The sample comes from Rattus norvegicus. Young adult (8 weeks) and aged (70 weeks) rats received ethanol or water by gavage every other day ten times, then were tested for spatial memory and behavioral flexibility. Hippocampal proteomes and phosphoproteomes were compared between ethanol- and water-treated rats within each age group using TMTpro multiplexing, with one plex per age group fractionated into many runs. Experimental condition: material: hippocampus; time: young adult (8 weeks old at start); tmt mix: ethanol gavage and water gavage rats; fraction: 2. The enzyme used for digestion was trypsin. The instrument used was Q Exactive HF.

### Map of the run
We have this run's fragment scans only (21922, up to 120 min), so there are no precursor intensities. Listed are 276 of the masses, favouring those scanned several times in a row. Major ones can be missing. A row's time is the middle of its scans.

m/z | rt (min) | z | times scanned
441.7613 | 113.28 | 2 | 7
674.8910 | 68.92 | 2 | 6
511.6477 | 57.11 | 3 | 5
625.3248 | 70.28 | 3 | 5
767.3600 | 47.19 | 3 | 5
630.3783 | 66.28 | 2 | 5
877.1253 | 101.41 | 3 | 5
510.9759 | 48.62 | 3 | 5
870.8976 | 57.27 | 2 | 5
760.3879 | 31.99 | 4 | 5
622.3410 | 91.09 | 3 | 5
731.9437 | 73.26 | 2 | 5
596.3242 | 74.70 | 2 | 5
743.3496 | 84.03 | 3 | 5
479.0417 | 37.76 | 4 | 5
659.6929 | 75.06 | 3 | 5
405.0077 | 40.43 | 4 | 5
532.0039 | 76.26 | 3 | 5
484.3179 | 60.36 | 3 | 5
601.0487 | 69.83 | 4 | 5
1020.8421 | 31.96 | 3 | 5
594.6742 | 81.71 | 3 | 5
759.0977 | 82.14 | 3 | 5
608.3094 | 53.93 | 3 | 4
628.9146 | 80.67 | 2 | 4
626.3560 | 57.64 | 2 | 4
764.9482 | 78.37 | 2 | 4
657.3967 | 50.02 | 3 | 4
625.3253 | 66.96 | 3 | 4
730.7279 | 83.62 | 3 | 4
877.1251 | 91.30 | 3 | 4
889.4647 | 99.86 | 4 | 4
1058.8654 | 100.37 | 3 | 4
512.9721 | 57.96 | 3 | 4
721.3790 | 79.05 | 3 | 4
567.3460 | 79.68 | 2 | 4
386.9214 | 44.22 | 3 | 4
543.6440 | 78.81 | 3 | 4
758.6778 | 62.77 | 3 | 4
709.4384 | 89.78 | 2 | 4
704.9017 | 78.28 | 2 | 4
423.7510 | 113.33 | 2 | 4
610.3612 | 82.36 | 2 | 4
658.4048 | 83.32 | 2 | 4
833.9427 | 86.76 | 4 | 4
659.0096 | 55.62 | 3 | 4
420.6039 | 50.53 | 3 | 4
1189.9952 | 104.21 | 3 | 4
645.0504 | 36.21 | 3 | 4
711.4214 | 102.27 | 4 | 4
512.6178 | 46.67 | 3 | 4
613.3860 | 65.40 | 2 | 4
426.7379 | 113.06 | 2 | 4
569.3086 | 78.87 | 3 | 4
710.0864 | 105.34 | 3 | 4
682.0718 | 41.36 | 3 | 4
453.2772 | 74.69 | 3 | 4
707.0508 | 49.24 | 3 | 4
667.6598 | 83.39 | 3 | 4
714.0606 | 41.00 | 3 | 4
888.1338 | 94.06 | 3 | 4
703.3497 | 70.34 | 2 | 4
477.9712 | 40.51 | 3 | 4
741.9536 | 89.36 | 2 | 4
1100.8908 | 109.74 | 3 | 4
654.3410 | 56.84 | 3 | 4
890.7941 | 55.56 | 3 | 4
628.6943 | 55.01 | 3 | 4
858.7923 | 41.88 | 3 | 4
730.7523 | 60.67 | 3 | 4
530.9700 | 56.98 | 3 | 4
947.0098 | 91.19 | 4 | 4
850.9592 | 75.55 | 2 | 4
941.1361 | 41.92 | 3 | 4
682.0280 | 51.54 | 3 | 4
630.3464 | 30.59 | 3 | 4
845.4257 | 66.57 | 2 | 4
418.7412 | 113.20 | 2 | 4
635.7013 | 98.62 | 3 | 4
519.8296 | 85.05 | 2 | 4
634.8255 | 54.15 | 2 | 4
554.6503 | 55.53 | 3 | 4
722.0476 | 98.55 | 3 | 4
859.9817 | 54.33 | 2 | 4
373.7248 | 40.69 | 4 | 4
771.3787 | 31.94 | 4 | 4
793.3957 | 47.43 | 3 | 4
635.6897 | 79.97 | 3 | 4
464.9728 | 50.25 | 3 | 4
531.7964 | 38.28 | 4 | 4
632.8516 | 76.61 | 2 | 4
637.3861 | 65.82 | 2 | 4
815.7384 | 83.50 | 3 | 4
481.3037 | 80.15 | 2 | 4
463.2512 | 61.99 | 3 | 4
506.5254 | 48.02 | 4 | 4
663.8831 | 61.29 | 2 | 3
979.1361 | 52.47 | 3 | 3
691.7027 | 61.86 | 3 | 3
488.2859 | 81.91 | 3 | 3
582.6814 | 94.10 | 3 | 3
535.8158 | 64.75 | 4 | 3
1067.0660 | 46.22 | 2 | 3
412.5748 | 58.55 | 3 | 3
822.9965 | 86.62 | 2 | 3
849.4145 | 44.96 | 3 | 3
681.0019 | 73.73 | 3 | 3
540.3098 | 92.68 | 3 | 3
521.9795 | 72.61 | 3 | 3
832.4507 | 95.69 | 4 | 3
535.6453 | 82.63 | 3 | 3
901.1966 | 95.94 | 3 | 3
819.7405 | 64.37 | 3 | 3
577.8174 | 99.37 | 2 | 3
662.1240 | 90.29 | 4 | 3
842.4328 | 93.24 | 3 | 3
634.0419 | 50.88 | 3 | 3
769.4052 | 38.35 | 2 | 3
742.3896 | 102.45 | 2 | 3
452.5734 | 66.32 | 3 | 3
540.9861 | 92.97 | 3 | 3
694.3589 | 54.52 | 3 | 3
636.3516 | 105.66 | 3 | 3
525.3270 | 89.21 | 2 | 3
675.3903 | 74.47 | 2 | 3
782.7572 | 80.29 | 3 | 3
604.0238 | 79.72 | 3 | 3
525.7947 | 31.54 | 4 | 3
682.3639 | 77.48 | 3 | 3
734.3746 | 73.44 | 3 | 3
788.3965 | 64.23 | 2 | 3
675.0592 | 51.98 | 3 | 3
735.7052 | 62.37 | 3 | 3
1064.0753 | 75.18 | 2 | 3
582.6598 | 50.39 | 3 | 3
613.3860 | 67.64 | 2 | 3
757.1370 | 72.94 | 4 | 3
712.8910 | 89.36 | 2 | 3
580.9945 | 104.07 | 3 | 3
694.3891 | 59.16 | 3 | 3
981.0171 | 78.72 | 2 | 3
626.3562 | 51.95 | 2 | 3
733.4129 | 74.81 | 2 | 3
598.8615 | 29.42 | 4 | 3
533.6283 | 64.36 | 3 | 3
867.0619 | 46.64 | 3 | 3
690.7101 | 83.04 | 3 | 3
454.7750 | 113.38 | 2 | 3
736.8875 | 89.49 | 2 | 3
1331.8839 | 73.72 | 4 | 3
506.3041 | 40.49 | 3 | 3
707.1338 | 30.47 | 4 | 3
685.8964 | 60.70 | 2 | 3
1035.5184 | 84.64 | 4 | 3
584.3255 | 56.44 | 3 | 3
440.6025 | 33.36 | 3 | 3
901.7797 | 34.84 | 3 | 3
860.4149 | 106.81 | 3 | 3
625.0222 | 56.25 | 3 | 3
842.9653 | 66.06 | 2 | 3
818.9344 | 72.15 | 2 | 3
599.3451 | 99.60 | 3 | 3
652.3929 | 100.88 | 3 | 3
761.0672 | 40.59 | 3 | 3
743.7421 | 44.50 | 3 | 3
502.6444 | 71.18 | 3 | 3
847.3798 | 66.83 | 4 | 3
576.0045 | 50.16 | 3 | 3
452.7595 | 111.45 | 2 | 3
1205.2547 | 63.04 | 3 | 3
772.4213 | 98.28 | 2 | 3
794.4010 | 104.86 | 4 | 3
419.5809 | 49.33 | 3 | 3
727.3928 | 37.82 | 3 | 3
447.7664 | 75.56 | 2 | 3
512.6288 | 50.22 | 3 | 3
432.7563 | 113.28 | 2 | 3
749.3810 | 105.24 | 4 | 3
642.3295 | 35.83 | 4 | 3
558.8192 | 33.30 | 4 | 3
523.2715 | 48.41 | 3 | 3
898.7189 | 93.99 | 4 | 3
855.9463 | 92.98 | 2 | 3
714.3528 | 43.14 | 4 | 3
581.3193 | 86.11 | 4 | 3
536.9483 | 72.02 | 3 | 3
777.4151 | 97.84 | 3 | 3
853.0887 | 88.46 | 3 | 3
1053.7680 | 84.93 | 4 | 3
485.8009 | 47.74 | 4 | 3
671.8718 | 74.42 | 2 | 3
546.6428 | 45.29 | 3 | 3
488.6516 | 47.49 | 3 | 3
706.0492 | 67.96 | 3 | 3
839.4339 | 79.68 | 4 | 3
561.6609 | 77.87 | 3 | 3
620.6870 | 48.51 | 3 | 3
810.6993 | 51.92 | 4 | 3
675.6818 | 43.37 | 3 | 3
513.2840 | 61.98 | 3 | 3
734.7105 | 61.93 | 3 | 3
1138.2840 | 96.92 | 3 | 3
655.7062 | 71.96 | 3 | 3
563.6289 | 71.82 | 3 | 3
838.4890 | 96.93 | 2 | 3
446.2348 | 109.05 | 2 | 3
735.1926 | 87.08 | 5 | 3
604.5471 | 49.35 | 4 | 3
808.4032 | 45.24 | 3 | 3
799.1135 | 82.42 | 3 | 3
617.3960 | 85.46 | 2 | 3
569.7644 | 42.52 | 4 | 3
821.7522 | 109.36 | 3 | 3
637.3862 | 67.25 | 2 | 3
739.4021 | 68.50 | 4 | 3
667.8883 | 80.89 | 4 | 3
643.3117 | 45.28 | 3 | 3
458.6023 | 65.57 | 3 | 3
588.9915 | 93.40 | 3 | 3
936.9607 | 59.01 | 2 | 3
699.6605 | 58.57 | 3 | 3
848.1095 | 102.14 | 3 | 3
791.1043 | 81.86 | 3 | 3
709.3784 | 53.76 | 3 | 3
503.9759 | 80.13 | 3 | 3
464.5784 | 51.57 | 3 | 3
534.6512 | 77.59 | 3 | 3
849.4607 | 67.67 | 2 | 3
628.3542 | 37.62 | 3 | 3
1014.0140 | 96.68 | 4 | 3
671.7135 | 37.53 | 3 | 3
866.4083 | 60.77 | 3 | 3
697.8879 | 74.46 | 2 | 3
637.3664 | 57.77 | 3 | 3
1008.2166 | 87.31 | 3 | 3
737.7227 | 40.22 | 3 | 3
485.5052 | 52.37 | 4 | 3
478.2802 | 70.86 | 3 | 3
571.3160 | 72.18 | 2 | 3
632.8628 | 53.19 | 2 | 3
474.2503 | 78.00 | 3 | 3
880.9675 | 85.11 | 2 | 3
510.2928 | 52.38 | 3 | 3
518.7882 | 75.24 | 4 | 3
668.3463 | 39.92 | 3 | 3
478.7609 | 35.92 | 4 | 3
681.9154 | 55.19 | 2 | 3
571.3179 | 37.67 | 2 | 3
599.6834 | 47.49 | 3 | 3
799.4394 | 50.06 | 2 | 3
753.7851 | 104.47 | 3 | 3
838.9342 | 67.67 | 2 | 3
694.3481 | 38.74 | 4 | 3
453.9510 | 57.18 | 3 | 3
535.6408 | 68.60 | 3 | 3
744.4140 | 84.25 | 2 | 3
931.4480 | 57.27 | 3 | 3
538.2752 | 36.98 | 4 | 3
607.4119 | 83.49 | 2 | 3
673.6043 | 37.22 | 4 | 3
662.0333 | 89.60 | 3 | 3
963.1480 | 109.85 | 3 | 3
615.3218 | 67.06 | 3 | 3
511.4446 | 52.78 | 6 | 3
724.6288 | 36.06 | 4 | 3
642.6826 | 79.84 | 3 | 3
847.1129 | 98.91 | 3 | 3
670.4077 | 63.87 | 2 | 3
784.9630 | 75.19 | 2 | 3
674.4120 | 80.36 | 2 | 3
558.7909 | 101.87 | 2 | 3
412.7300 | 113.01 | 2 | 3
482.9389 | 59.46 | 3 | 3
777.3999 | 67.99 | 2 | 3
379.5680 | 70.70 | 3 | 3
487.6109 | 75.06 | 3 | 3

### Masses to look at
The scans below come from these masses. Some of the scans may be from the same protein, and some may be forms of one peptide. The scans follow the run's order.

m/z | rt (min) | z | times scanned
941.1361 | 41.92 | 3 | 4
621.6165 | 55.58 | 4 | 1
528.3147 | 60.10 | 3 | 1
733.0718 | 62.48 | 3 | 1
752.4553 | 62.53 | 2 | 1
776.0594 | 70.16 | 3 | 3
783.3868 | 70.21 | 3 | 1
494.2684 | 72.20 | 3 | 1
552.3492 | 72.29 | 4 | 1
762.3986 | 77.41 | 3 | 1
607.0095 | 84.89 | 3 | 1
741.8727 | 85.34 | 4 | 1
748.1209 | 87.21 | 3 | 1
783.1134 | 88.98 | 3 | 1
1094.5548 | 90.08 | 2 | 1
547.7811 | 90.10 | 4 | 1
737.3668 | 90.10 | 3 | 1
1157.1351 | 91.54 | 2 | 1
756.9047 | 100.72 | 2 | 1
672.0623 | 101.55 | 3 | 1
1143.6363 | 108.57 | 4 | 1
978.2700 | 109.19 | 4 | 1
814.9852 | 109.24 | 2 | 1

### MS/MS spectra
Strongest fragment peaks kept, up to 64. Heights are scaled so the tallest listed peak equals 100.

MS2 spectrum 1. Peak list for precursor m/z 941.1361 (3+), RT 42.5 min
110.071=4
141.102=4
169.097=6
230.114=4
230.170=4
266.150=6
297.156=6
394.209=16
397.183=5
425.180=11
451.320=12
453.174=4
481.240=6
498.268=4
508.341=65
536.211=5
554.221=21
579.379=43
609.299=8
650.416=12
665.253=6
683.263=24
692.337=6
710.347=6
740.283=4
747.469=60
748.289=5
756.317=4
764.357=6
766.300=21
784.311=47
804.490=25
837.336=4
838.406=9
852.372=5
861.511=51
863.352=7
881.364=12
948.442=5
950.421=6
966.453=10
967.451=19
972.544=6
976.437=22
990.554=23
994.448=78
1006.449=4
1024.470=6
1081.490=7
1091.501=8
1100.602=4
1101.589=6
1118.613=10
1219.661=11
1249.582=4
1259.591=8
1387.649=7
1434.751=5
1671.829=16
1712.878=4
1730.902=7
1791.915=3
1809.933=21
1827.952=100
Annotated peaks: 451.320 y_1 | 508.341 y_2 | 579.379 y_3 | 650.416 y_4 | 747.469 y_5 | 804.490 y_6 | 861.511 y_7 | 990.554 y_8 | 1118.613 y_9 | 1219.661 y_10 | 1434.751 y_12 | 1730.902 y_15 | 1827.952 y_16 | 425.180 b_4 | 554.221 b_5 | 683.263 b_6 | 784.311 b_7 | 881.364 b_8 | 994.448 b_9 | 1091.501 b_10 | 1259.591 b_12 | 1387.649 b_13 | 972.544 y_8-H2O | 1100.602 y_9-H2O | 1101.589 y_9-NH3 | 1712.878 y_15-H2O | 1809.933 y_16-H2O | 536.211 b_5-H2O | 665.253 b_6-H2O | 766.300 b_7-H2O | 863.352 b_8-H2O | 976.437 b_9-H2O | 397.183 a_4 | 756.317 a_7 | 966.453 a_9 | 141.102 int(PA-CO) | 169.097 int(PA) | 230.114 int(QT) | 266.150 int(PPA) | 297.156 int(PAQ) | 394.209 int(PPAQ) | 453.174 int(EGHE) | 481.240 int(PPAQS) | 609.299 int(PPAQSQ) | 110.071 Imm-H
Top candidate: TEGHEETPLPPAQSQTQEGGPAAGK(+304.21), probability 0.99

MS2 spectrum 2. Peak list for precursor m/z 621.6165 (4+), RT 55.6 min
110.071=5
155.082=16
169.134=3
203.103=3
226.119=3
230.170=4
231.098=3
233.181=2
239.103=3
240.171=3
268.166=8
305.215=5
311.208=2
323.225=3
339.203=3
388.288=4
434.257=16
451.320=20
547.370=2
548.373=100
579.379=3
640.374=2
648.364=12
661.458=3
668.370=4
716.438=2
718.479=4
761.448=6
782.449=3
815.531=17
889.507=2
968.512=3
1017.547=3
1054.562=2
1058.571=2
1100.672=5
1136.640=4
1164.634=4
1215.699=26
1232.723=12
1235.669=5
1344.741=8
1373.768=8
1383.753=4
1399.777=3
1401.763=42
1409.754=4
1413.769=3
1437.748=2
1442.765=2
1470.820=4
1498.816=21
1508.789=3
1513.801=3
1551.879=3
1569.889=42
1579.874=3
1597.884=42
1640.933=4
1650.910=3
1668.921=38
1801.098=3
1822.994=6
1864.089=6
Annotated peaks: 451.320 y_1 | 548.373 y_2 | 661.458 y_3 | 718.479 y_4 | 815.531 y_5 | 434.257 b_1 | 668.370 b_3 | 1100.672 b_4 | 1215.699 b_5 | 1344.741 b_6 | 1401.763 b_7 | 1498.816 b_8 | 1597.884 b_9 | 1668.921 b_10 | 1822.994 b_12 | 1579.874 b_9-H2O | 1650.910 b_10-H2O | 640.374 a_3 | 1373.768 a_7 | 1470.820 a_8 | 1569.889 a_9 | 1640.933 a_10 | 155.082 int(GP) | 226.119 int(APG) | 268.166 int(PVA) | 339.203 int(APGL) | 782.449 int(PHK(+304.21)D) | 968.512 int(PHK(+304.21)DQ(+0.98)G) | 110.071 Imm-H | 305.215 tag ion
Top candidate: (+304.21)-EPHK(+304.21)DQ(+0.98)GPVAPGLPK(+304.21), probability 0.99

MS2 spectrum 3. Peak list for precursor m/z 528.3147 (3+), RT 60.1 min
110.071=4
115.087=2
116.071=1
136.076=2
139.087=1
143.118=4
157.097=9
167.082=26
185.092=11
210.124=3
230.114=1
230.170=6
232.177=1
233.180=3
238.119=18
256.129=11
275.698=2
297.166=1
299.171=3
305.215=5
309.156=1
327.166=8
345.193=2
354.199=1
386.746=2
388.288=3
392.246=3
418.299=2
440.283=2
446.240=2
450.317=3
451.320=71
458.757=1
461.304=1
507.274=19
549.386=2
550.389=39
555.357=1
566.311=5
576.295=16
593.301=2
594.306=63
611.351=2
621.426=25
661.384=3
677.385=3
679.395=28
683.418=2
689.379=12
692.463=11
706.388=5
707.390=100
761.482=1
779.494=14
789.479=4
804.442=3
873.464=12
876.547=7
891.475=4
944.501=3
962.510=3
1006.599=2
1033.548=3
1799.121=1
Annotated peaks: 451.320 y_1 | 550.389 y_2 | 275.698 y_2++ | 621.426 y_3 | 692.463 y_4 | 779.494 y_5 | 876.547 y_6 | 392.246 b_1 | 507.274 b_2 | 594.306 b_3 | 707.390 b_4 | 804.442 b_5 | 891.475 b_6 | 962.510 b_7 | 1033.548 b_8 | 761.482 y_5-H2O | 576.295 b_3-H2O | 689.379 b_4-H2O | 873.464 b_6-H2O | 944.501 b_7-H2O | 566.311 a_3 | 679.395 a_4 | 157.097 int(PS-CO) | 167.082 int(PS-H2O) | 185.092 int(PS) | 230.114 int(SAA) | 238.119 int(PSA-H2O) | 256.129 int(PSA) | 327.166 int(PSAA) | 305.215 tag ion
Top candidate: (+304.21)-SDSLPSAAVK(+304.21), probability 0.99

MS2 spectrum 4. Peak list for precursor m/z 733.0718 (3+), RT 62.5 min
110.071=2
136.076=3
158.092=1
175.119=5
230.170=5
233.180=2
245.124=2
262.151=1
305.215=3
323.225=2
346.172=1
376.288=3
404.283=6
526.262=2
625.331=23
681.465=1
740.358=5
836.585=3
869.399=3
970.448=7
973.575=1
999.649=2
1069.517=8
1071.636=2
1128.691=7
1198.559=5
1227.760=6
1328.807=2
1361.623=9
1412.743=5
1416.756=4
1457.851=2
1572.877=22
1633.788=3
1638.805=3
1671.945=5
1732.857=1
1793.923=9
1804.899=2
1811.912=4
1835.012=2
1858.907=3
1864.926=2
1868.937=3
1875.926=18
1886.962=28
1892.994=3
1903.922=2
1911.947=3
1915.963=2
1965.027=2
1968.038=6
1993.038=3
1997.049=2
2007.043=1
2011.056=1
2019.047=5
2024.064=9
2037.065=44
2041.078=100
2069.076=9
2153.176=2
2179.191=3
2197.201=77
Annotated peaks: 175.119 y_1 | 262.151 y_2 | 526.262 y_4 | 625.331 y_5 | 740.358 y_6 | 869.399 y_7 | 970.448 y_8 | 1069.517 y_9 | 1198.559 y_10 | 1361.623 y_11 | 1793.923 y_12 | 404.283 b_1 | 836.585 b_2 | 999.649 b_3 | 1128.691 b_4 | 1227.760 b_5 | 1328.807 b_6 | 1457.851 b_7 | 1572.877 b_8 | 1671.945 b_9 | 1835.012 b_10 | 158.092 y_1-NH3 | 245.124 y_2-NH3 | 346.172 y_3-NH3 | 376.288 a_1 | 2197.201 precursor | 136.076 Imm-Y | 305.215 tag ion
Top candidate: (+304.21)-VK(+304.21)YEVTEDVYTSR, probability 0.99

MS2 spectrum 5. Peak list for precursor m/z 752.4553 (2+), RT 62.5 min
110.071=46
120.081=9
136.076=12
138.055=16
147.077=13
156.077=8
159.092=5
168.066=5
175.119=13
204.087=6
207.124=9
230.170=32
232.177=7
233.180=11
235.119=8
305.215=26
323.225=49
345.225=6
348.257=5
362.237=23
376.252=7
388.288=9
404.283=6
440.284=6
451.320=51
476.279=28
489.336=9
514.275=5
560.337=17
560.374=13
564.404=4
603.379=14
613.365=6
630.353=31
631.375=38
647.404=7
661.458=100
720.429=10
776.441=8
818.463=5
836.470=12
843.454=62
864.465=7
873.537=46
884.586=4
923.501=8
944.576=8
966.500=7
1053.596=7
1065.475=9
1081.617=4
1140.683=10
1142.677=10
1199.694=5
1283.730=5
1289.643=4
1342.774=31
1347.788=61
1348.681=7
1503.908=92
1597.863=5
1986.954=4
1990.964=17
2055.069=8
Annotated peaks: 451.320 y_1 | 564.404 y_2 | 661.458 y_3 | 873.537 y_5 | 944.576 y_6 | 1142.677 y_8 | 362.237 b_1 | 560.337 b_3 | 631.375 b_4 | 843.454 b_6 | 1053.596 b_8 | 613.365 b_4-H2O | 603.379 a_4 | 1503.908 precursor | 305.215 tag ion
Top candidate: (+304.21)-GPTAPDPLK(+304.21), probability 0.99

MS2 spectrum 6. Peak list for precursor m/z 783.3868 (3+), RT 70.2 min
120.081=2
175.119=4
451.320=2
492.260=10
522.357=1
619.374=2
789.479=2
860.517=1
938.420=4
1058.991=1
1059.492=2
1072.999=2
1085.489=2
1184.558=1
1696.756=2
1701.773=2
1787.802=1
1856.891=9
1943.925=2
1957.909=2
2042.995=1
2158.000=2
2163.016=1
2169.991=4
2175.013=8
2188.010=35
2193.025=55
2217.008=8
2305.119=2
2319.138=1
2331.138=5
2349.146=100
Annotated peaks: 175.119 y_1 | 492.260 y_4 | 619.374 b_4 | 789.479 b_6 | 860.517 b_7 | 1856.891 b_19 | 1943.925 b_20 | 2042.995 b_21
Top candidate: (+304.21)-SGLGLGAASGSTSGSGPADSVMR + a sodium ion in place of a proton (+21.982 Da) (site open), probability 0.40

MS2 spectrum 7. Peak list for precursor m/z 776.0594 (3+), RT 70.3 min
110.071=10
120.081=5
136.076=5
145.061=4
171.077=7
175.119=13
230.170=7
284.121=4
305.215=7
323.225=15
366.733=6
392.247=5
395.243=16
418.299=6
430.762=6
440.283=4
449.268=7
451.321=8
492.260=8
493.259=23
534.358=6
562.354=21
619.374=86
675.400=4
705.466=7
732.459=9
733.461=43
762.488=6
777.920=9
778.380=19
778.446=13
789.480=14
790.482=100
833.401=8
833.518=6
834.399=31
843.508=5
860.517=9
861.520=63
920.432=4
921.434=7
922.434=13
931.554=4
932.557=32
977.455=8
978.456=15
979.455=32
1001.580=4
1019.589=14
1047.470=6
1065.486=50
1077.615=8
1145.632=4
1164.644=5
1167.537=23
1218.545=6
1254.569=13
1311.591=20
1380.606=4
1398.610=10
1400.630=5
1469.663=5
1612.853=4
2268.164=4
Annotated peaks: 175.119 y_1 | 492.260 y_4 | 392.247 b_1 | 449.268 b_2 | 562.354 b_3 | 619.374 b_4 | 732.459 b_5 | 789.480 b_6 | 860.517 b_7 | 931.554 b_8 | 534.358 a_3 | 305.215 tag ion
Top candidate: (+304.21)-SGLGLGAASGSTSGSGPADSVMR, probability 0.90

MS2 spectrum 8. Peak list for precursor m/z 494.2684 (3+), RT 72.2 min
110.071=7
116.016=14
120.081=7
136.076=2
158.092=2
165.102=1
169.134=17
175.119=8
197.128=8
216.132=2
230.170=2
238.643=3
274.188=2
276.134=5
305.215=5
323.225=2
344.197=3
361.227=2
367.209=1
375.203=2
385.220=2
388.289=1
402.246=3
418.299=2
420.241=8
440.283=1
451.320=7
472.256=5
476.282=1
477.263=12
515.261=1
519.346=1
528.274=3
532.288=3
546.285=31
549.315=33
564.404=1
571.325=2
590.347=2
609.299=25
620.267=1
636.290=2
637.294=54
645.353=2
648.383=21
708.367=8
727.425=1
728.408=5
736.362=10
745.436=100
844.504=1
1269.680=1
Annotated peaks: 175.119 y_1 | 274.188 y_2 | 402.246 y_3 | 549.315 y_4 | 648.383 y_5 | 745.436 y_6 | 844.504 y_7 | 420.241 b_1 | 477.263 b_2 | 637.294 b_3 | 736.362 b_4 | 158.092 y_1-NH3 | 385.220 y_3-NH3 | 532.288 y_4-NH3 | 728.408 y_6-NH3 | 609.299 a_3 | 708.367 a_4 | 169.134 int(VP-CO) | 197.128 int(VP) | 276.134 int(FQ) | 344.197 int(PVF) | 375.203 int(VFQ) | 472.256 int(PVFQ) | 571.325 int(PVFQV) | 120.081 Imm-F | 305.215 tag ion
Top candidate: (+304.21)-DGC(+57.02)VPVFQVR, probability 0.99

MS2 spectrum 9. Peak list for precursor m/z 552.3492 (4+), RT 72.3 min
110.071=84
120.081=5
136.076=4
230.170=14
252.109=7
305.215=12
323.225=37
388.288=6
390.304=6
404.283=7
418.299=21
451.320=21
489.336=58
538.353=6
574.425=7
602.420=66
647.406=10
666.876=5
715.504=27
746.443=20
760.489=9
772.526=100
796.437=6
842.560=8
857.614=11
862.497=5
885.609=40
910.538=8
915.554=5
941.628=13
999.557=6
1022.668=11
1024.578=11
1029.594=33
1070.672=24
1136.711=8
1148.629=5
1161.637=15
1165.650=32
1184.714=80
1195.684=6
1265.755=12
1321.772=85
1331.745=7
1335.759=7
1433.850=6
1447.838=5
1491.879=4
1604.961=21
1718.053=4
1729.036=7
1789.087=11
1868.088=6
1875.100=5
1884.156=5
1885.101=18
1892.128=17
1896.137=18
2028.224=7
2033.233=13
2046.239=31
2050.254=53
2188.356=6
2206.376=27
Annotated peaks: 1491.879 y_12 | 746.443 y_12++ | 1604.961 y_13 | 1718.053 y_14 | 1789.087 y_15 | 418.299 b_1 | 489.336 b_2 | 602.420 b_3 | 715.504 b_4 | 772.526 b_5 | 390.304 a_1 | 574.425 a_3 | 2206.376 precursor | 305.215 tag ion
Top candidate: (+304.21)-IALLGDAAVGK(+304.21)TSLLR, probability 0.55

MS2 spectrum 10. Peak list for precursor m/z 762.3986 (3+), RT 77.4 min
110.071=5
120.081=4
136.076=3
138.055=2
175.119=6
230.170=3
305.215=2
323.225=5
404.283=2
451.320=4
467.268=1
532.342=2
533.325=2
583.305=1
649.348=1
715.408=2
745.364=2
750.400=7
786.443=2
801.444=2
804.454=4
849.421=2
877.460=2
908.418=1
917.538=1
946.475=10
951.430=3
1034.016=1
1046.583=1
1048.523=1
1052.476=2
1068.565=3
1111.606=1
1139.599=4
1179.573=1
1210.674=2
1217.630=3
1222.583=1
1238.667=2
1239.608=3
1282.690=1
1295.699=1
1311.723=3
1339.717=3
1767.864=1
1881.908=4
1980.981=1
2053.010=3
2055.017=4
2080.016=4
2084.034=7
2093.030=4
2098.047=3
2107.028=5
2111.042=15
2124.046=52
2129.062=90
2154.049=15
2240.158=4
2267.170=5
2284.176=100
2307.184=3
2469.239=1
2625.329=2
Annotated peaks: 175.119 y_1 | 849.421 y_7 | 946.475 y_8 | 1217.630 y_11 | 1767.864 y_16 | 1881.908 y_17 | 404.283 b_1 | 804.454 b_5 | 917.538 b_6 | 1068.565 b_7 | 1139.599 b_8 | 1238.667 b_9 | 1339.717 b_10 | 745.364 y_6-NH3 | 715.408 b_4-H2O | 786.443 b_5-H2O | 1111.606 a_8 | 1210.674 a_9 | 1311.723 a_10 | 120.081 Imm-F | 305.215 tag ion
Top candidate: (+304.21)-VNQSALEAVTPSPSFQQR plus a sodium ion in place of a proton (+21.982 Da), site not determined, probability 0.75

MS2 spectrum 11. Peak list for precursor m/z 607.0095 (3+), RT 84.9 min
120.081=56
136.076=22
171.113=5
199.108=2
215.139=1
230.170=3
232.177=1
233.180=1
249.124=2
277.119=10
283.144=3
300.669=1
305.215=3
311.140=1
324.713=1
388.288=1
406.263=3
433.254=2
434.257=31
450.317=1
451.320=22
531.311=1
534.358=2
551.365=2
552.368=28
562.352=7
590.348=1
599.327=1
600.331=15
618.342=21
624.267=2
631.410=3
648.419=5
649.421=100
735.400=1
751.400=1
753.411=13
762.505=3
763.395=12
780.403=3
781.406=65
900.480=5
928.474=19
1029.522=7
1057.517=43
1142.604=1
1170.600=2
Annotated peaks: 451.320 y_1 | 552.368 y_2 | 649.421 y_3 | 762.505 y_4 | 434.257 b_1 | 531.311 b_2 | 618.342 b_3 | 781.406 b_4 | 928.474 b_5 | 1057.517 b_6 | 1170.600 b_7 | 534.358 y_2-H2O | 631.410 y_3-H2O | 600.331 b_3-H2O | 763.395 b_4-H2O | 406.263 a_1 | 590.348 a_3 | 753.411 a_4 | 900.480 a_5 | 1029.522 a_6 | 1142.604 a_7 | 171.113 int(PT-CO) | 199.108 int(PT) | 249.124 int(FE-CO) | 277.119 int(FE) | 283.144 int(YF-CO) | 311.140 int(YF) | 624.267 int(PSYFE) | 120.081 Imm-F | 136.076 Imm-Y | 305.215 tag ion
Top candidate: (+304.21)-EPSYFEIPTK(+304.21), probability 0.99

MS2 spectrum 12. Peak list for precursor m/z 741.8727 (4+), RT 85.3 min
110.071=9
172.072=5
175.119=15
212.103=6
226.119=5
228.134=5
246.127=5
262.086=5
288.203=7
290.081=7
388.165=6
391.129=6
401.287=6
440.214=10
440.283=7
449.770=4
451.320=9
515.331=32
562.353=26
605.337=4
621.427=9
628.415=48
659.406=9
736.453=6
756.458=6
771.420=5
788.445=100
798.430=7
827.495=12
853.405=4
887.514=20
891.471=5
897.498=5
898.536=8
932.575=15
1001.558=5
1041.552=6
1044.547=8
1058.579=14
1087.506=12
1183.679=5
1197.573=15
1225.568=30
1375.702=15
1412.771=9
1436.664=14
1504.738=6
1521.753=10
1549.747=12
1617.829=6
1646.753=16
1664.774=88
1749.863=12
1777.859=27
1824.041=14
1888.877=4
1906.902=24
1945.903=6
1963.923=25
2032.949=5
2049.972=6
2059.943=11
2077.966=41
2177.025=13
Annotated peaks: 175.119 y_1 | 288.203 y_2 | 401.287 y_3 | 515.331 y_4 | 628.415 y_5 | 788.445 y_6 | 887.514 y_7 | 1001.558 y_8 | 1058.579 y_9 | 1225.568 b_7 | 1436.664 b_9 | 1549.747 b_10 | 1664.774 b_11 | 1777.859 b_12 | 1906.902 b_13 | 1963.923 b_14 | 2077.966 b_15 | 2177.025 b_16 | 771.420 y_6-NH3 | 1041.552 y_9-NH3 | 1646.753 b_11-H2O | 1888.877 b_13-H2O | 1945.903 b_14-H2O | 2059.943 b_15-H2O | 1197.573 a_7 | 1521.753 a_10 | 1749.863 a_12 | 2049.972 a_15 | 172.072 int(GN) | 212.103 int(PN) | 228.134 int(NI) | 388.165 int(C(+57.02)LN) | 440.214 int(PNID) | 110.071 Imm-H
Top candidate: (+304.21)-C(+57.02)ETMVYHPNIDLEGNVC(+57.02)LNILR, probability 0.99

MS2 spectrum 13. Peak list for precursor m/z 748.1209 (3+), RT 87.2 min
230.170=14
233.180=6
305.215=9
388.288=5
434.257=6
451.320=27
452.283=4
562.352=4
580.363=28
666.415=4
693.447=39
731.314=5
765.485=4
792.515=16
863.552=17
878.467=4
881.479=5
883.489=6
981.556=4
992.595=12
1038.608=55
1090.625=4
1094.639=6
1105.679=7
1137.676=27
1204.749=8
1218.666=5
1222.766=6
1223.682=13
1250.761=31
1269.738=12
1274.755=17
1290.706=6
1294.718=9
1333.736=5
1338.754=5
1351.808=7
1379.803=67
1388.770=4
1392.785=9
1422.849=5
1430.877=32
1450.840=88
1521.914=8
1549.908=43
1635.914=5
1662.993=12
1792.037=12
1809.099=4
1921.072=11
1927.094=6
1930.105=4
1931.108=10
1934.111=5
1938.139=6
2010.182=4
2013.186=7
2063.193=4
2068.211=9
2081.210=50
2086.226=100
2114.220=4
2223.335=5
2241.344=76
Annotated peaks: 451.320 y_1 | 580.363 y_2 | 693.447 y_3 | 792.515 y_4 | 863.552 y_5 | 992.595 y_6 | 1105.679 y_7 | 1204.749 y_8 | 1809.099 y_11 | 434.257 b_1 | 1038.608 b_4 | 1137.676 b_5 | 1250.761 b_6 | 1379.803 b_7 | 1450.840 b_8 | 1549.908 b_9 | 1662.993 b_10 | 1792.037 b_11 | 562.352 y_2-H2O | 1222.766 a_6 | 1351.808 a_7 | 1422.849 a_8 | 1521.914 a_9 | 305.215 tag ion
Top candidate: (+304.21)-EK(+304.21)GDVLEAVLEK(+304.21), probability 0.99

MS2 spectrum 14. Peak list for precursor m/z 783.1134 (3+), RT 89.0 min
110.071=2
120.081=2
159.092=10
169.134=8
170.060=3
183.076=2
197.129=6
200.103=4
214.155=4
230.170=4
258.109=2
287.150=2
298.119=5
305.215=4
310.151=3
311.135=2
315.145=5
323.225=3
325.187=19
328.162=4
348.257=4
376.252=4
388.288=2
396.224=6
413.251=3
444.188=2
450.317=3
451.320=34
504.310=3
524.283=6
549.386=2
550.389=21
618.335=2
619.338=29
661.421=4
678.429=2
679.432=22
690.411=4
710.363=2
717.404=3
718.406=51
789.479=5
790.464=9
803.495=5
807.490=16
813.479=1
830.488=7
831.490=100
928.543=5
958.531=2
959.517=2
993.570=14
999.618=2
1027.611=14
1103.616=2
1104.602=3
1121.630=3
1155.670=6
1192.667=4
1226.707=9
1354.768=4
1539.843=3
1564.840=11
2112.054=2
Annotated peaks: 451.320 y_1 | 550.389 y_2 | 679.432 y_3 | 807.490 y_4 | 993.570 y_5 | 1121.630 y_6 | 1192.667 y_7 | 376.252 b_1 | 504.310 b_2 | 619.338 b_3 | 718.406 b_4 | 831.490 b_5 | 928.543 b_6 | 1027.611 b_7 | 1155.670 b_8 | 1226.707 b_9 | 1354.768 b_10 | 661.421 y_3-H2O | 789.479 y_4-H2O | 790.464 y_4-NH3 | 1103.616 y_6-H2O | 1104.602 y_6-NH3 | 813.479 b_5-H2O | 348.257 a_1 | 690.411 a_4 | 803.495 a_5 | 999.618 a_7 | 169.134 int(PV-CO) | 197.129 int(PV) | 200.103 int(QA) | 258.109 int(QE) | 287.150 int(QW-CO) | 315.145 int(QW) | 325.187 int(PVQ) | 328.162 int(QAQ) | 396.224 int(PVQA) | 444.188 int(WQE) | 524.283 int(PVQAQ) | 710.363 int(PVQAQW) | 159.092 Imm-W | 305.215 tag ion
Top candidate: (+304.21)-AQDVLPVQAQWQEVK(+304.21), probability 0.99

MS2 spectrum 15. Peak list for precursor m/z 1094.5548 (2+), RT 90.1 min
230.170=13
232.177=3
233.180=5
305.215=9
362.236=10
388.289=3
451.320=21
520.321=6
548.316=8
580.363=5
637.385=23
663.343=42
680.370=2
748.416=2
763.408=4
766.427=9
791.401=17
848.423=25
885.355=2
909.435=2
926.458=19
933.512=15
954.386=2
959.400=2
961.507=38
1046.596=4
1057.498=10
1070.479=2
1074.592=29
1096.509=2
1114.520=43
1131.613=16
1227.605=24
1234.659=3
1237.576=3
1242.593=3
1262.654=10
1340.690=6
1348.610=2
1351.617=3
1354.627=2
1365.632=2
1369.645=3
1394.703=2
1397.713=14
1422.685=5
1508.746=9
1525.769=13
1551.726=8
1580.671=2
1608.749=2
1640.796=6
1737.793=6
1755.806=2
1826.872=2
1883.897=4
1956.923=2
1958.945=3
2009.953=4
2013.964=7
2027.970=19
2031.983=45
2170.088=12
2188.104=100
Annotated peaks: 451.320 y_1 | 580.363 y_2 | 637.385 y_3 | 766.427 y_4 | 926.458 y_5 | 1057.498 y_6 | 1114.520 y_7 | 1227.605 y_8 | 1340.690 y_9 | 1397.713 y_10 | 1525.769 y_11 | 1640.796 y_12 | 1826.872 y_13 | 362.236 b_1 | 548.316 b_2 | 663.343 b_3 | 791.401 b_4 | 848.423 b_5 | 961.507 b_6 | 1074.592 b_7 | 1131.613 b_8 | 1262.654 b_9 | 1422.685 b_10 | 1551.726 b_11 | 1608.749 b_12 | 1737.793 b_13 | 748.416 y_4-H2O | 909.435 y_5-NH3 | 1096.509 y_7-H2O | 1508.746 y_11-NH3 | 520.321 a_2 | 763.408 a_4 | 933.512 a_6 | 1046.596 a_7 | 1234.659 a_9 | 2188.104 precursor | 305.215 tag ion
Top candidate: (+304.21)-GWDQGLLGMC(+57.02)EGEK(+304.21), probability 0.99

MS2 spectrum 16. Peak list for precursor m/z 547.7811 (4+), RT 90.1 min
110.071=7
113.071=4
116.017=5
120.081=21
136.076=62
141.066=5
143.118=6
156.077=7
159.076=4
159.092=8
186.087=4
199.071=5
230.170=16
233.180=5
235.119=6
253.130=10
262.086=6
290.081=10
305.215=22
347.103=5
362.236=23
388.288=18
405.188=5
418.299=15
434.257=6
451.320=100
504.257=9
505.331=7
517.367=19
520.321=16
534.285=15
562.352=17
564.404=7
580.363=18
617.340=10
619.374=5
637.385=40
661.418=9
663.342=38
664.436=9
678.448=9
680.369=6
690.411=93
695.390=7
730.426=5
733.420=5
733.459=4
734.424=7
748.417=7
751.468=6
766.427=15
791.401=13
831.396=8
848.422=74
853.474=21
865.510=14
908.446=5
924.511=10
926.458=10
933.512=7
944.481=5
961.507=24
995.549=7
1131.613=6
The same neutral mass as scan 15, in a different charge state and at about the same time. The peaks in common include that scan's b_5, b_6, b_8, y_1, y_2, y_3, y_4 and y_5.
Annotated peaks: 451.320 y_1 | 580.363 y_2 | 637.385 y_3 | 766.427 y_4 | 926.458 y_5 | 362.236 b_1 | 663.342 b_3 | 791.401 b_4 | 848.422 b_5 | 961.507 b_6 | 1131.613 b_8 | 562.352 y_2-H2O | 619.374 y_3-H2O | 748.417 y_4-H2O | 908.446 y_5-H2O | 831.396 b_5-NH3 | 944.481 b_6-NH3 | 520.321 a_2 | 933.512 a_6 | 186.087 int(QG) | 262.086 int(C(+57.02)E-CO) | 290.081 int(C(+57.02)E) | 347.103 int(C(+57.02)EG) | 159.092 Imm-W | 305.215 tag ion
Top candidate: (+304.21)-GWDQGLLGMC(+57.02)EGEK(+304.21), probability 0.99

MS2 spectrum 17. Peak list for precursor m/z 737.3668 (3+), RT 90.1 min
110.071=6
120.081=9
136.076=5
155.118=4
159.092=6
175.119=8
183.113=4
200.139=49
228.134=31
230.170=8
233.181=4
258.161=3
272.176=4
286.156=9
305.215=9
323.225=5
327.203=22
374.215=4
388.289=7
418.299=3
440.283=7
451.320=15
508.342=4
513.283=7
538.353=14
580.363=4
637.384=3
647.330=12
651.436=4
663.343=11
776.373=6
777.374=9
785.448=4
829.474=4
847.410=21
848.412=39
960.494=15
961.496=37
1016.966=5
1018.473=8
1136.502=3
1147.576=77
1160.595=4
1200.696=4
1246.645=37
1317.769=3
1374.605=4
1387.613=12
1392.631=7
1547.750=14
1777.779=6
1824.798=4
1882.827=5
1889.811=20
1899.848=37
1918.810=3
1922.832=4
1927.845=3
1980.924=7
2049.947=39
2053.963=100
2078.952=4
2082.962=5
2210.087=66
Annotated peaks: 451.320 y_1 | 580.363 y_2 | 637.384 y_3 | 1136.502 y_7 | 1547.750 y_11 | 663.343 b_3 | 2210.087 precursor | 159.092 Imm-W | 305.215 tag ion
Top candidate: (+304.21)-GWDQGLLGMC(+57.02)EGEK(+304.21) with a sodium ion in place of a proton (+21.982 Da); the site is not settled, probability 0.40

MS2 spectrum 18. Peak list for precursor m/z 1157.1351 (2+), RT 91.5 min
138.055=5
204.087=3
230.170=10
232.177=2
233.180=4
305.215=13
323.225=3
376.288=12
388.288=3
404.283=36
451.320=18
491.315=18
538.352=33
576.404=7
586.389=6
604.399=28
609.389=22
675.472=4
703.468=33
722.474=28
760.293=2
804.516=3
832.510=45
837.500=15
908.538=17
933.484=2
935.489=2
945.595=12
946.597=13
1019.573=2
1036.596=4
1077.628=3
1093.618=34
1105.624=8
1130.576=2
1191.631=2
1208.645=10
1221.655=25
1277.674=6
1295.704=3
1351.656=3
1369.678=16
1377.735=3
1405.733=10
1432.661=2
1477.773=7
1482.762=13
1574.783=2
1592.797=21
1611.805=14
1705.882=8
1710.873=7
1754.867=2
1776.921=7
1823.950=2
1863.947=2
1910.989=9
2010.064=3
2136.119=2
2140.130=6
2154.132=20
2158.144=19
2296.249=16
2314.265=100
Annotated peaks: 451.320 y_1 | 538.352 y_2 | 609.389 y_3 | 722.474 y_4 | 837.500 y_5 | 908.538 y_6 | 1036.596 y_7 | 1093.618 y_8 | 1208.645 y_9 | 404.283 b_1 | 491.315 b_2 | 604.399 b_3 | 703.468 b_4 | 832.510 b_5 | 945.595 b_6 | 1105.624 b_7 | 1277.674 b_9 | 1405.733 b_10 | 1019.573 y_7-NH3 | 1351.656 y_10-NH3 | 1592.797 y_12-H2O | 586.389 b_3-H2O | 1574.783 b_12-NH3 | 376.288 a_1 | 576.404 a_3 | 675.472 a_4 | 804.516 a_5 | 1077.628 a_7 | 1377.735 a_10 | 305.215 tag ion | 946.597 b_6 isotope
Top candidate: (+304.21)-VSLVELC(+57.02)DGQADLASK(+304.21), probability 0.99

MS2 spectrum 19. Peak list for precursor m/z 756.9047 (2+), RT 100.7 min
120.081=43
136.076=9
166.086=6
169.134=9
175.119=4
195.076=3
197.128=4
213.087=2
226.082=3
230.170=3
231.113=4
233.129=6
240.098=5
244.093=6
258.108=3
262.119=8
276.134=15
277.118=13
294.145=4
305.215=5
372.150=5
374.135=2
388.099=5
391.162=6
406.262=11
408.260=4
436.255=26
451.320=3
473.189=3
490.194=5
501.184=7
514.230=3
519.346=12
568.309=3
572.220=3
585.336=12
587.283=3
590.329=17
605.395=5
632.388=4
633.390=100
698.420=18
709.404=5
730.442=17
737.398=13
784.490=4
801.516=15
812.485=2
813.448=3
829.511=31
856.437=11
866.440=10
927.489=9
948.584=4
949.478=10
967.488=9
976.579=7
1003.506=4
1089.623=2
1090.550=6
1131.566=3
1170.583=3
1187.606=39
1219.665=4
Annotated peaks: 166.086 y_1 | 294.145 y_2 | 406.262 b_1 | 519.346 b_2 | 633.390 b_3 | 730.442 b_4 | 829.511 b_5 | 976.579 b_6 | 1219.665 b_8 | 276.134 y_2-H2O | 277.118 y_2-NH3 | 812.485 b_5-NH3 | 605.395 a_3 | 801.516 a_5 | 948.584 a_6 | 169.134 int(PV-CO) | 197.128 int(PV) | 226.082 int(NE-H2O) | 240.098 int(EQ-H2O) | 244.093 int(NE) | 258.108 int(EQ) | 262.119 int(FN) | 372.150 int(NEQ) | 391.162 int(FNE) | 587.283 int(PVFNE) | 120.081 Imm-F | 305.215 tag ion
Top candidate: (+304.21)-TLNPVFNEQF, probability 0.99

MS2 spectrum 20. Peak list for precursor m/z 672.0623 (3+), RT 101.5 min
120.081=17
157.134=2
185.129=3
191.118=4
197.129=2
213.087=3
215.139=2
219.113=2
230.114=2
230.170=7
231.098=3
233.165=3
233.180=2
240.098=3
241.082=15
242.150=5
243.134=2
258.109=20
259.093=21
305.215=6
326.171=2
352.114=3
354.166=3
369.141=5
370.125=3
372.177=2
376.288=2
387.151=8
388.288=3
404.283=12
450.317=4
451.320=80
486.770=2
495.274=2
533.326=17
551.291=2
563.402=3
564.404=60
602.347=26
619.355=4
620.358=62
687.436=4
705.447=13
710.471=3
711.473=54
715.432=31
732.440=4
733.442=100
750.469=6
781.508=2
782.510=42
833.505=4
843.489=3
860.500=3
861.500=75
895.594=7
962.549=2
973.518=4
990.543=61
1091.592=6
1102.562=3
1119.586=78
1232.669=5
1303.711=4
Annotated peaks: 451.320 y_1 | 564.404 y_2 | 711.473 y_3 | 782.510 y_4 | 895.594 y_5 | 404.283 b_1 | 533.326 b_2 | 620.358 b_3 | 733.442 b_4 | 861.500 b_5 | 990.543 b_6 | 1119.586 b_7 | 1232.669 b_8 | 1303.711 b_9 | 602.347 b_3-H2O | 715.432 b_4-H2O | 843.489 b_5-H2O | 973.518 b_6-NH3 | 1102.562 b_7-NH3 | 376.288 a_1 | 705.447 a_4 | 833.505 a_5 | 962.549 a_6 | 1091.592 a_7 | 157.134 int(IA-CO) | 185.129 int(IA) | 191.118 int(AF-CO) | 215.139 int(EI-CO) | 219.113 int(AF) | 230.114 int(QE-CO) | 231.098 int(EE-CO) | 240.098 int(QE-H2O) | 241.082 int(EE-H2O) | 242.150 int(LQ) | 243.134 int(EI) | 258.109 int(QE) | 259.093 int(EE) | 354.166 int(EEI-H2O) | 369.141 int(QEE-H2O) | 372.177 int(EEI) | 387.151 int(QEE) | 120.081 Imm-F | 305.215 tag ion
Top candidate: (+304.21)-VESLQEEIAFLK(+304.21), probability 0.99

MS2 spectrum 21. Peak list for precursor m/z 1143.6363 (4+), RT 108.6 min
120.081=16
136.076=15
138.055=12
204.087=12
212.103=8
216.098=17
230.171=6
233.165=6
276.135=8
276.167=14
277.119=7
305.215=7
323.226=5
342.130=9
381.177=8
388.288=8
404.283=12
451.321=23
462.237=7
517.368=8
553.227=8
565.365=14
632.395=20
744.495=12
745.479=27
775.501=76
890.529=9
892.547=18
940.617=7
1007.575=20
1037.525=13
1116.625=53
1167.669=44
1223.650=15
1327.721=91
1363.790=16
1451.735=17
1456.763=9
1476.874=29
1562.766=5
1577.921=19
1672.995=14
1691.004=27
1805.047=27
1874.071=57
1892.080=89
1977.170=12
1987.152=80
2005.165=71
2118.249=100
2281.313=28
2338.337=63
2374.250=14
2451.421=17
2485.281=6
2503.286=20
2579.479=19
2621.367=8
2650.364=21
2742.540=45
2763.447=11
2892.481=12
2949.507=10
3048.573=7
Annotated peaks: 451.321 y_1 | 565.365 y_2 | 775.501 y_4 | 890.529 y_5 | 1116.625 y_7 | 1327.721 y_9 | 1456.763 y_10 | 1167.669 b_4 | 1363.790 b_6 | 1476.874 b_7 | 1577.921 b_8 | 1691.004 b_9 | 1805.047 b_10 | 1892.080 b_11 | 2005.165 b_12 | 2118.249 b_13 | 2281.313 b_14 | 2338.337 b_15 | 2451.421 b_16 | 2579.479 b_17 | 2742.540 b_18 | 1672.995 b_9-H2O | 1874.071 b_11-H2O | 1987.152 b_12-H2O | 1977.170 a_12 | 212.103 int(PN) | 342.130 int(PED) | 462.237 int(YGLQ) | 553.227 int(PNPED) | 120.081 Imm-F | 136.076 Imm-Y | 305.215 tag ion
Top candidate: (+304.21)-EDWK(+304.21)PVLTINSIIYGLQYLFLEPNPEDPLNK(+304.21), probability 0.99

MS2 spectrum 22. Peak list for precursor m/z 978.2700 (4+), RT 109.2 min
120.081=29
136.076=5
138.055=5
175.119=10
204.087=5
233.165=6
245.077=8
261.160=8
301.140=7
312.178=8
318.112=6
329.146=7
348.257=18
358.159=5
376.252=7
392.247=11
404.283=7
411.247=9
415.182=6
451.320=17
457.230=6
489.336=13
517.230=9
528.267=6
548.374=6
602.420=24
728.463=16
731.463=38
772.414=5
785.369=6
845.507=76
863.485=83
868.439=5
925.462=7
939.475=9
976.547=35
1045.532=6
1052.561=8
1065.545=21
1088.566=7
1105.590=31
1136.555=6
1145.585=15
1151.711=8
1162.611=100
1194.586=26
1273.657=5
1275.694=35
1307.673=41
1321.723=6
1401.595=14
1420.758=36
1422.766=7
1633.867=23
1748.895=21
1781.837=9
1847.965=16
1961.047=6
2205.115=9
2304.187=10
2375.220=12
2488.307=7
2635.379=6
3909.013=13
Annotated peaks: 175.119 y_1 | 312.178 y_2 | 411.247 y_3 | 863.485 y_7 | 1065.545 y_9 | 1194.586 y_10 | 1307.673 y_11 | 1420.758 y_12 | 1633.867 y_15 | 1748.895 y_16 | 1847.965 y_17 | 1961.047 y_18 | 2205.115 y_20 | 2304.187 y_21 | 2375.220 y_22 | 2488.307 y_23 | 2635.379 y_24 | 376.252 b_1 | 489.336 b_2 | 602.420 b_3 | 731.463 b_4 | 845.507 b_5 | 976.547 b_6 | 1105.590 b_7 | 1162.611 b_8 | 1275.694 b_9 | 1422.766 b_10 | 1088.566 b_7-NH3 | 1145.585 b_8-NH3 | 348.257 a_1 | 233.165 int(LF-CO) | 245.077 int(DE) | 261.160 int(LF) | 318.112 int(MEG) | 329.146 int(VDGG) | 358.159 int(DEI) | 415.182 int(AVDE) | 457.230 int(VDEI) | 120.081 Imm-F
Top candidate: (+304.21)-ALLENMEGLFLAVDEIVDGGVILESDPQQVVHR, probability 0.99

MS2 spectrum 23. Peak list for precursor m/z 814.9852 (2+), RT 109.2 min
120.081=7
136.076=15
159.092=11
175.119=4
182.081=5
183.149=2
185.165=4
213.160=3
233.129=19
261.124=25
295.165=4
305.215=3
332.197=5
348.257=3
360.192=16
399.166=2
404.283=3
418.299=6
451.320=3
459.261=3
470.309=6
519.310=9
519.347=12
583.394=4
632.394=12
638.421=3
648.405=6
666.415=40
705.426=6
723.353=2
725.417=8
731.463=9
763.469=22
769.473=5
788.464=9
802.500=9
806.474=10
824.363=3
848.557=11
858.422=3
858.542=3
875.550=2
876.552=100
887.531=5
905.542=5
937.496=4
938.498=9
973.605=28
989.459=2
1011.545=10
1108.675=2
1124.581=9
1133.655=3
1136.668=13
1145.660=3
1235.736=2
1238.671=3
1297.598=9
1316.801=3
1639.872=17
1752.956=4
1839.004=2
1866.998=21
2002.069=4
Annotated peaks: 182.081 y_1 | 295.165 y_2 | 418.299 b_1 | 519.347 b_2 | 666.415 b_3 | 763.469 b_4 | 876.552 b_5 | 973.605 b_6 | 1136.668 b_7 | 1235.736 b_8 | 648.405 b_3-H2O | 858.542 b_5-H2O | 1316.801 b_9-H2O | 638.421 a_3 | 848.557 a_5 | 1108.675 a_7 | 806.474 precursor-NH3++ | 185.165 int(VL-CO) | 213.160 int(VL) | 233.129 int(PY-CO) | 261.124 int(PY) | 360.192 int(PYV) | 459.261 int(TFPL) | 120.081 Imm-F | 136.076 Imm-Y | 305.215 tag ion
Top candidate: (+304.21)-LTFPLPYVVLY, probability 0.99

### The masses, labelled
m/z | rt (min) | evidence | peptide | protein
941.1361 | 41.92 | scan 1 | TEGHEETPLPPAQSQTQEGGPAAGK(+304.21) | Map6
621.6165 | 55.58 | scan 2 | (+304.21)-EPHK(+304.21)DQ(+0.98)GPVAPGLPK(+304.21) | Map6
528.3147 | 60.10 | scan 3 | (+304.21)-SDSLPSAAVK(+304.21) | Rtn3
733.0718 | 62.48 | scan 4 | (+304.21)-VK(+304.21)YEVTEDVYTSR | Appl1
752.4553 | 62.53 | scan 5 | (+304.21)-GPTAPDPLK(+304.21) | Map6
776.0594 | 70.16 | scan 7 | (+304.21)-SGLGLGAASGSTSGSGPADSVMR | Map6
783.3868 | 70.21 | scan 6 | (+304.21)-SGLGLGAASGSTSGSGPADSVMR with a sodium ion in place of a proton (+21.982 Da) (unlocalised) (only a guess) | Map6, if the peptide is right
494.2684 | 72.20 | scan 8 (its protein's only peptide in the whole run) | (+304.21)-DGC(+57.02)VPVFQVR | Xkr4 (rests on one peptide)
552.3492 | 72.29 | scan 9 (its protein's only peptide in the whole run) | (+304.21)-IALLGDAAVGK(+304.21)TSLLR (uncertain) | Rab42, if the peptide is right (rests on one peptide)
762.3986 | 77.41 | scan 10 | (+304.21)-VNQSALEAVTPSPSFQQR, carrying a sodium ion in place of a proton (+21.982 Da) at an undetermined site (uncertain) | Appl1, if the peptide is right
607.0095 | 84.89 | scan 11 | (+304.21)-EPSYFEIPTK(+304.21) | Cep170
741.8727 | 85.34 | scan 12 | (+304.21)-C(+57.02)ETMVYHPNIDLEGNVC(+57.02)LNILR | Ube2m
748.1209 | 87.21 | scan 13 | (+304.21)-EK(+304.21)GDVLEAVLEK(+304.21) | Rtn3
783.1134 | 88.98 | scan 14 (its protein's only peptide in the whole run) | (+304.21)-AQDVLPVQAQWQEVK(+304.21) | Cog1 (rests on one peptide)
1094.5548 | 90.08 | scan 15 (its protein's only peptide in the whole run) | (+304.21)-GWDQGLLGMC(+57.02)EGEK(+304.21) | Fkbp2 (rests on one peptide)
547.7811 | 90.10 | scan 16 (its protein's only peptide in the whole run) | (+304.21)-GWDQGLLGMC(+57.02)EGEK(+304.21) | Fkbp2 (rests on one peptide)
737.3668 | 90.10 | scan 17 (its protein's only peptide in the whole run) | (+304.21)-GWDQGLLGMC(+57.02)EGEK(+304.21) plus a sodium ion in place of a proton (+21.982 Da), site not determined (only a guess) | Fkbp2, if the peptide is right (rests on one peptide)
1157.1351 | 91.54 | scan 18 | (+304.21)-VSLVELC(+57.02)DGQADLASK(+304.21) | Fam120c
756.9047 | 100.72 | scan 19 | (+304.21)-TLNPVFNEQF | Syt1
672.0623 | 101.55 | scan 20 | (+304.21)-VESLQEEIAFLK(+304.21) | Vim
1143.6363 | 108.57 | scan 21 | (+304.21)-EDWK(+304.21)PVLTINSIIYGLQYLFLEPNPEDPLNK(+304.21) | Ube2m
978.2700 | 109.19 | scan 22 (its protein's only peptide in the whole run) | (+304.21)-ALLENMEGLFLAVDEIVDGGVILESDPQQVVHR | Copz1 (rests on one peptide)
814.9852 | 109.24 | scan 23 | (+304.21)-LTFPLPYVVLY | Appl1

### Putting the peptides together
- Scans 1, 2, 5 and 7: 4 peptides of Microtubule-associated protein 6 (Map6, Q63560). These scans cover residues 98-120, 340-364, 631-645 and 911-919 of its 952 residues. Scan 6 may belong here too.
- Scans 3 and 13: 2 peptides of Reticulon-3 (Rtn3, Q6RJR6). These scans cover residues 462-471 and 596-607 of its 940 residues.
- Scans 4 and 23: 2 peptides of Adaptor protein, phosphotyrosine interacting with PH domain and leucine zipper 1 (Appl1, A0ABK0M7T7). These scans cover residues 159-171 and 576-586 of its 720 residues. Scan 10 may belong here too.
- Scans 12 and 21: 2 peptides of Charged multivesicular body protein 2A (Ube2m, A0A8I5ZYZ8). These scans cover residues 281-333 of its 369 residues.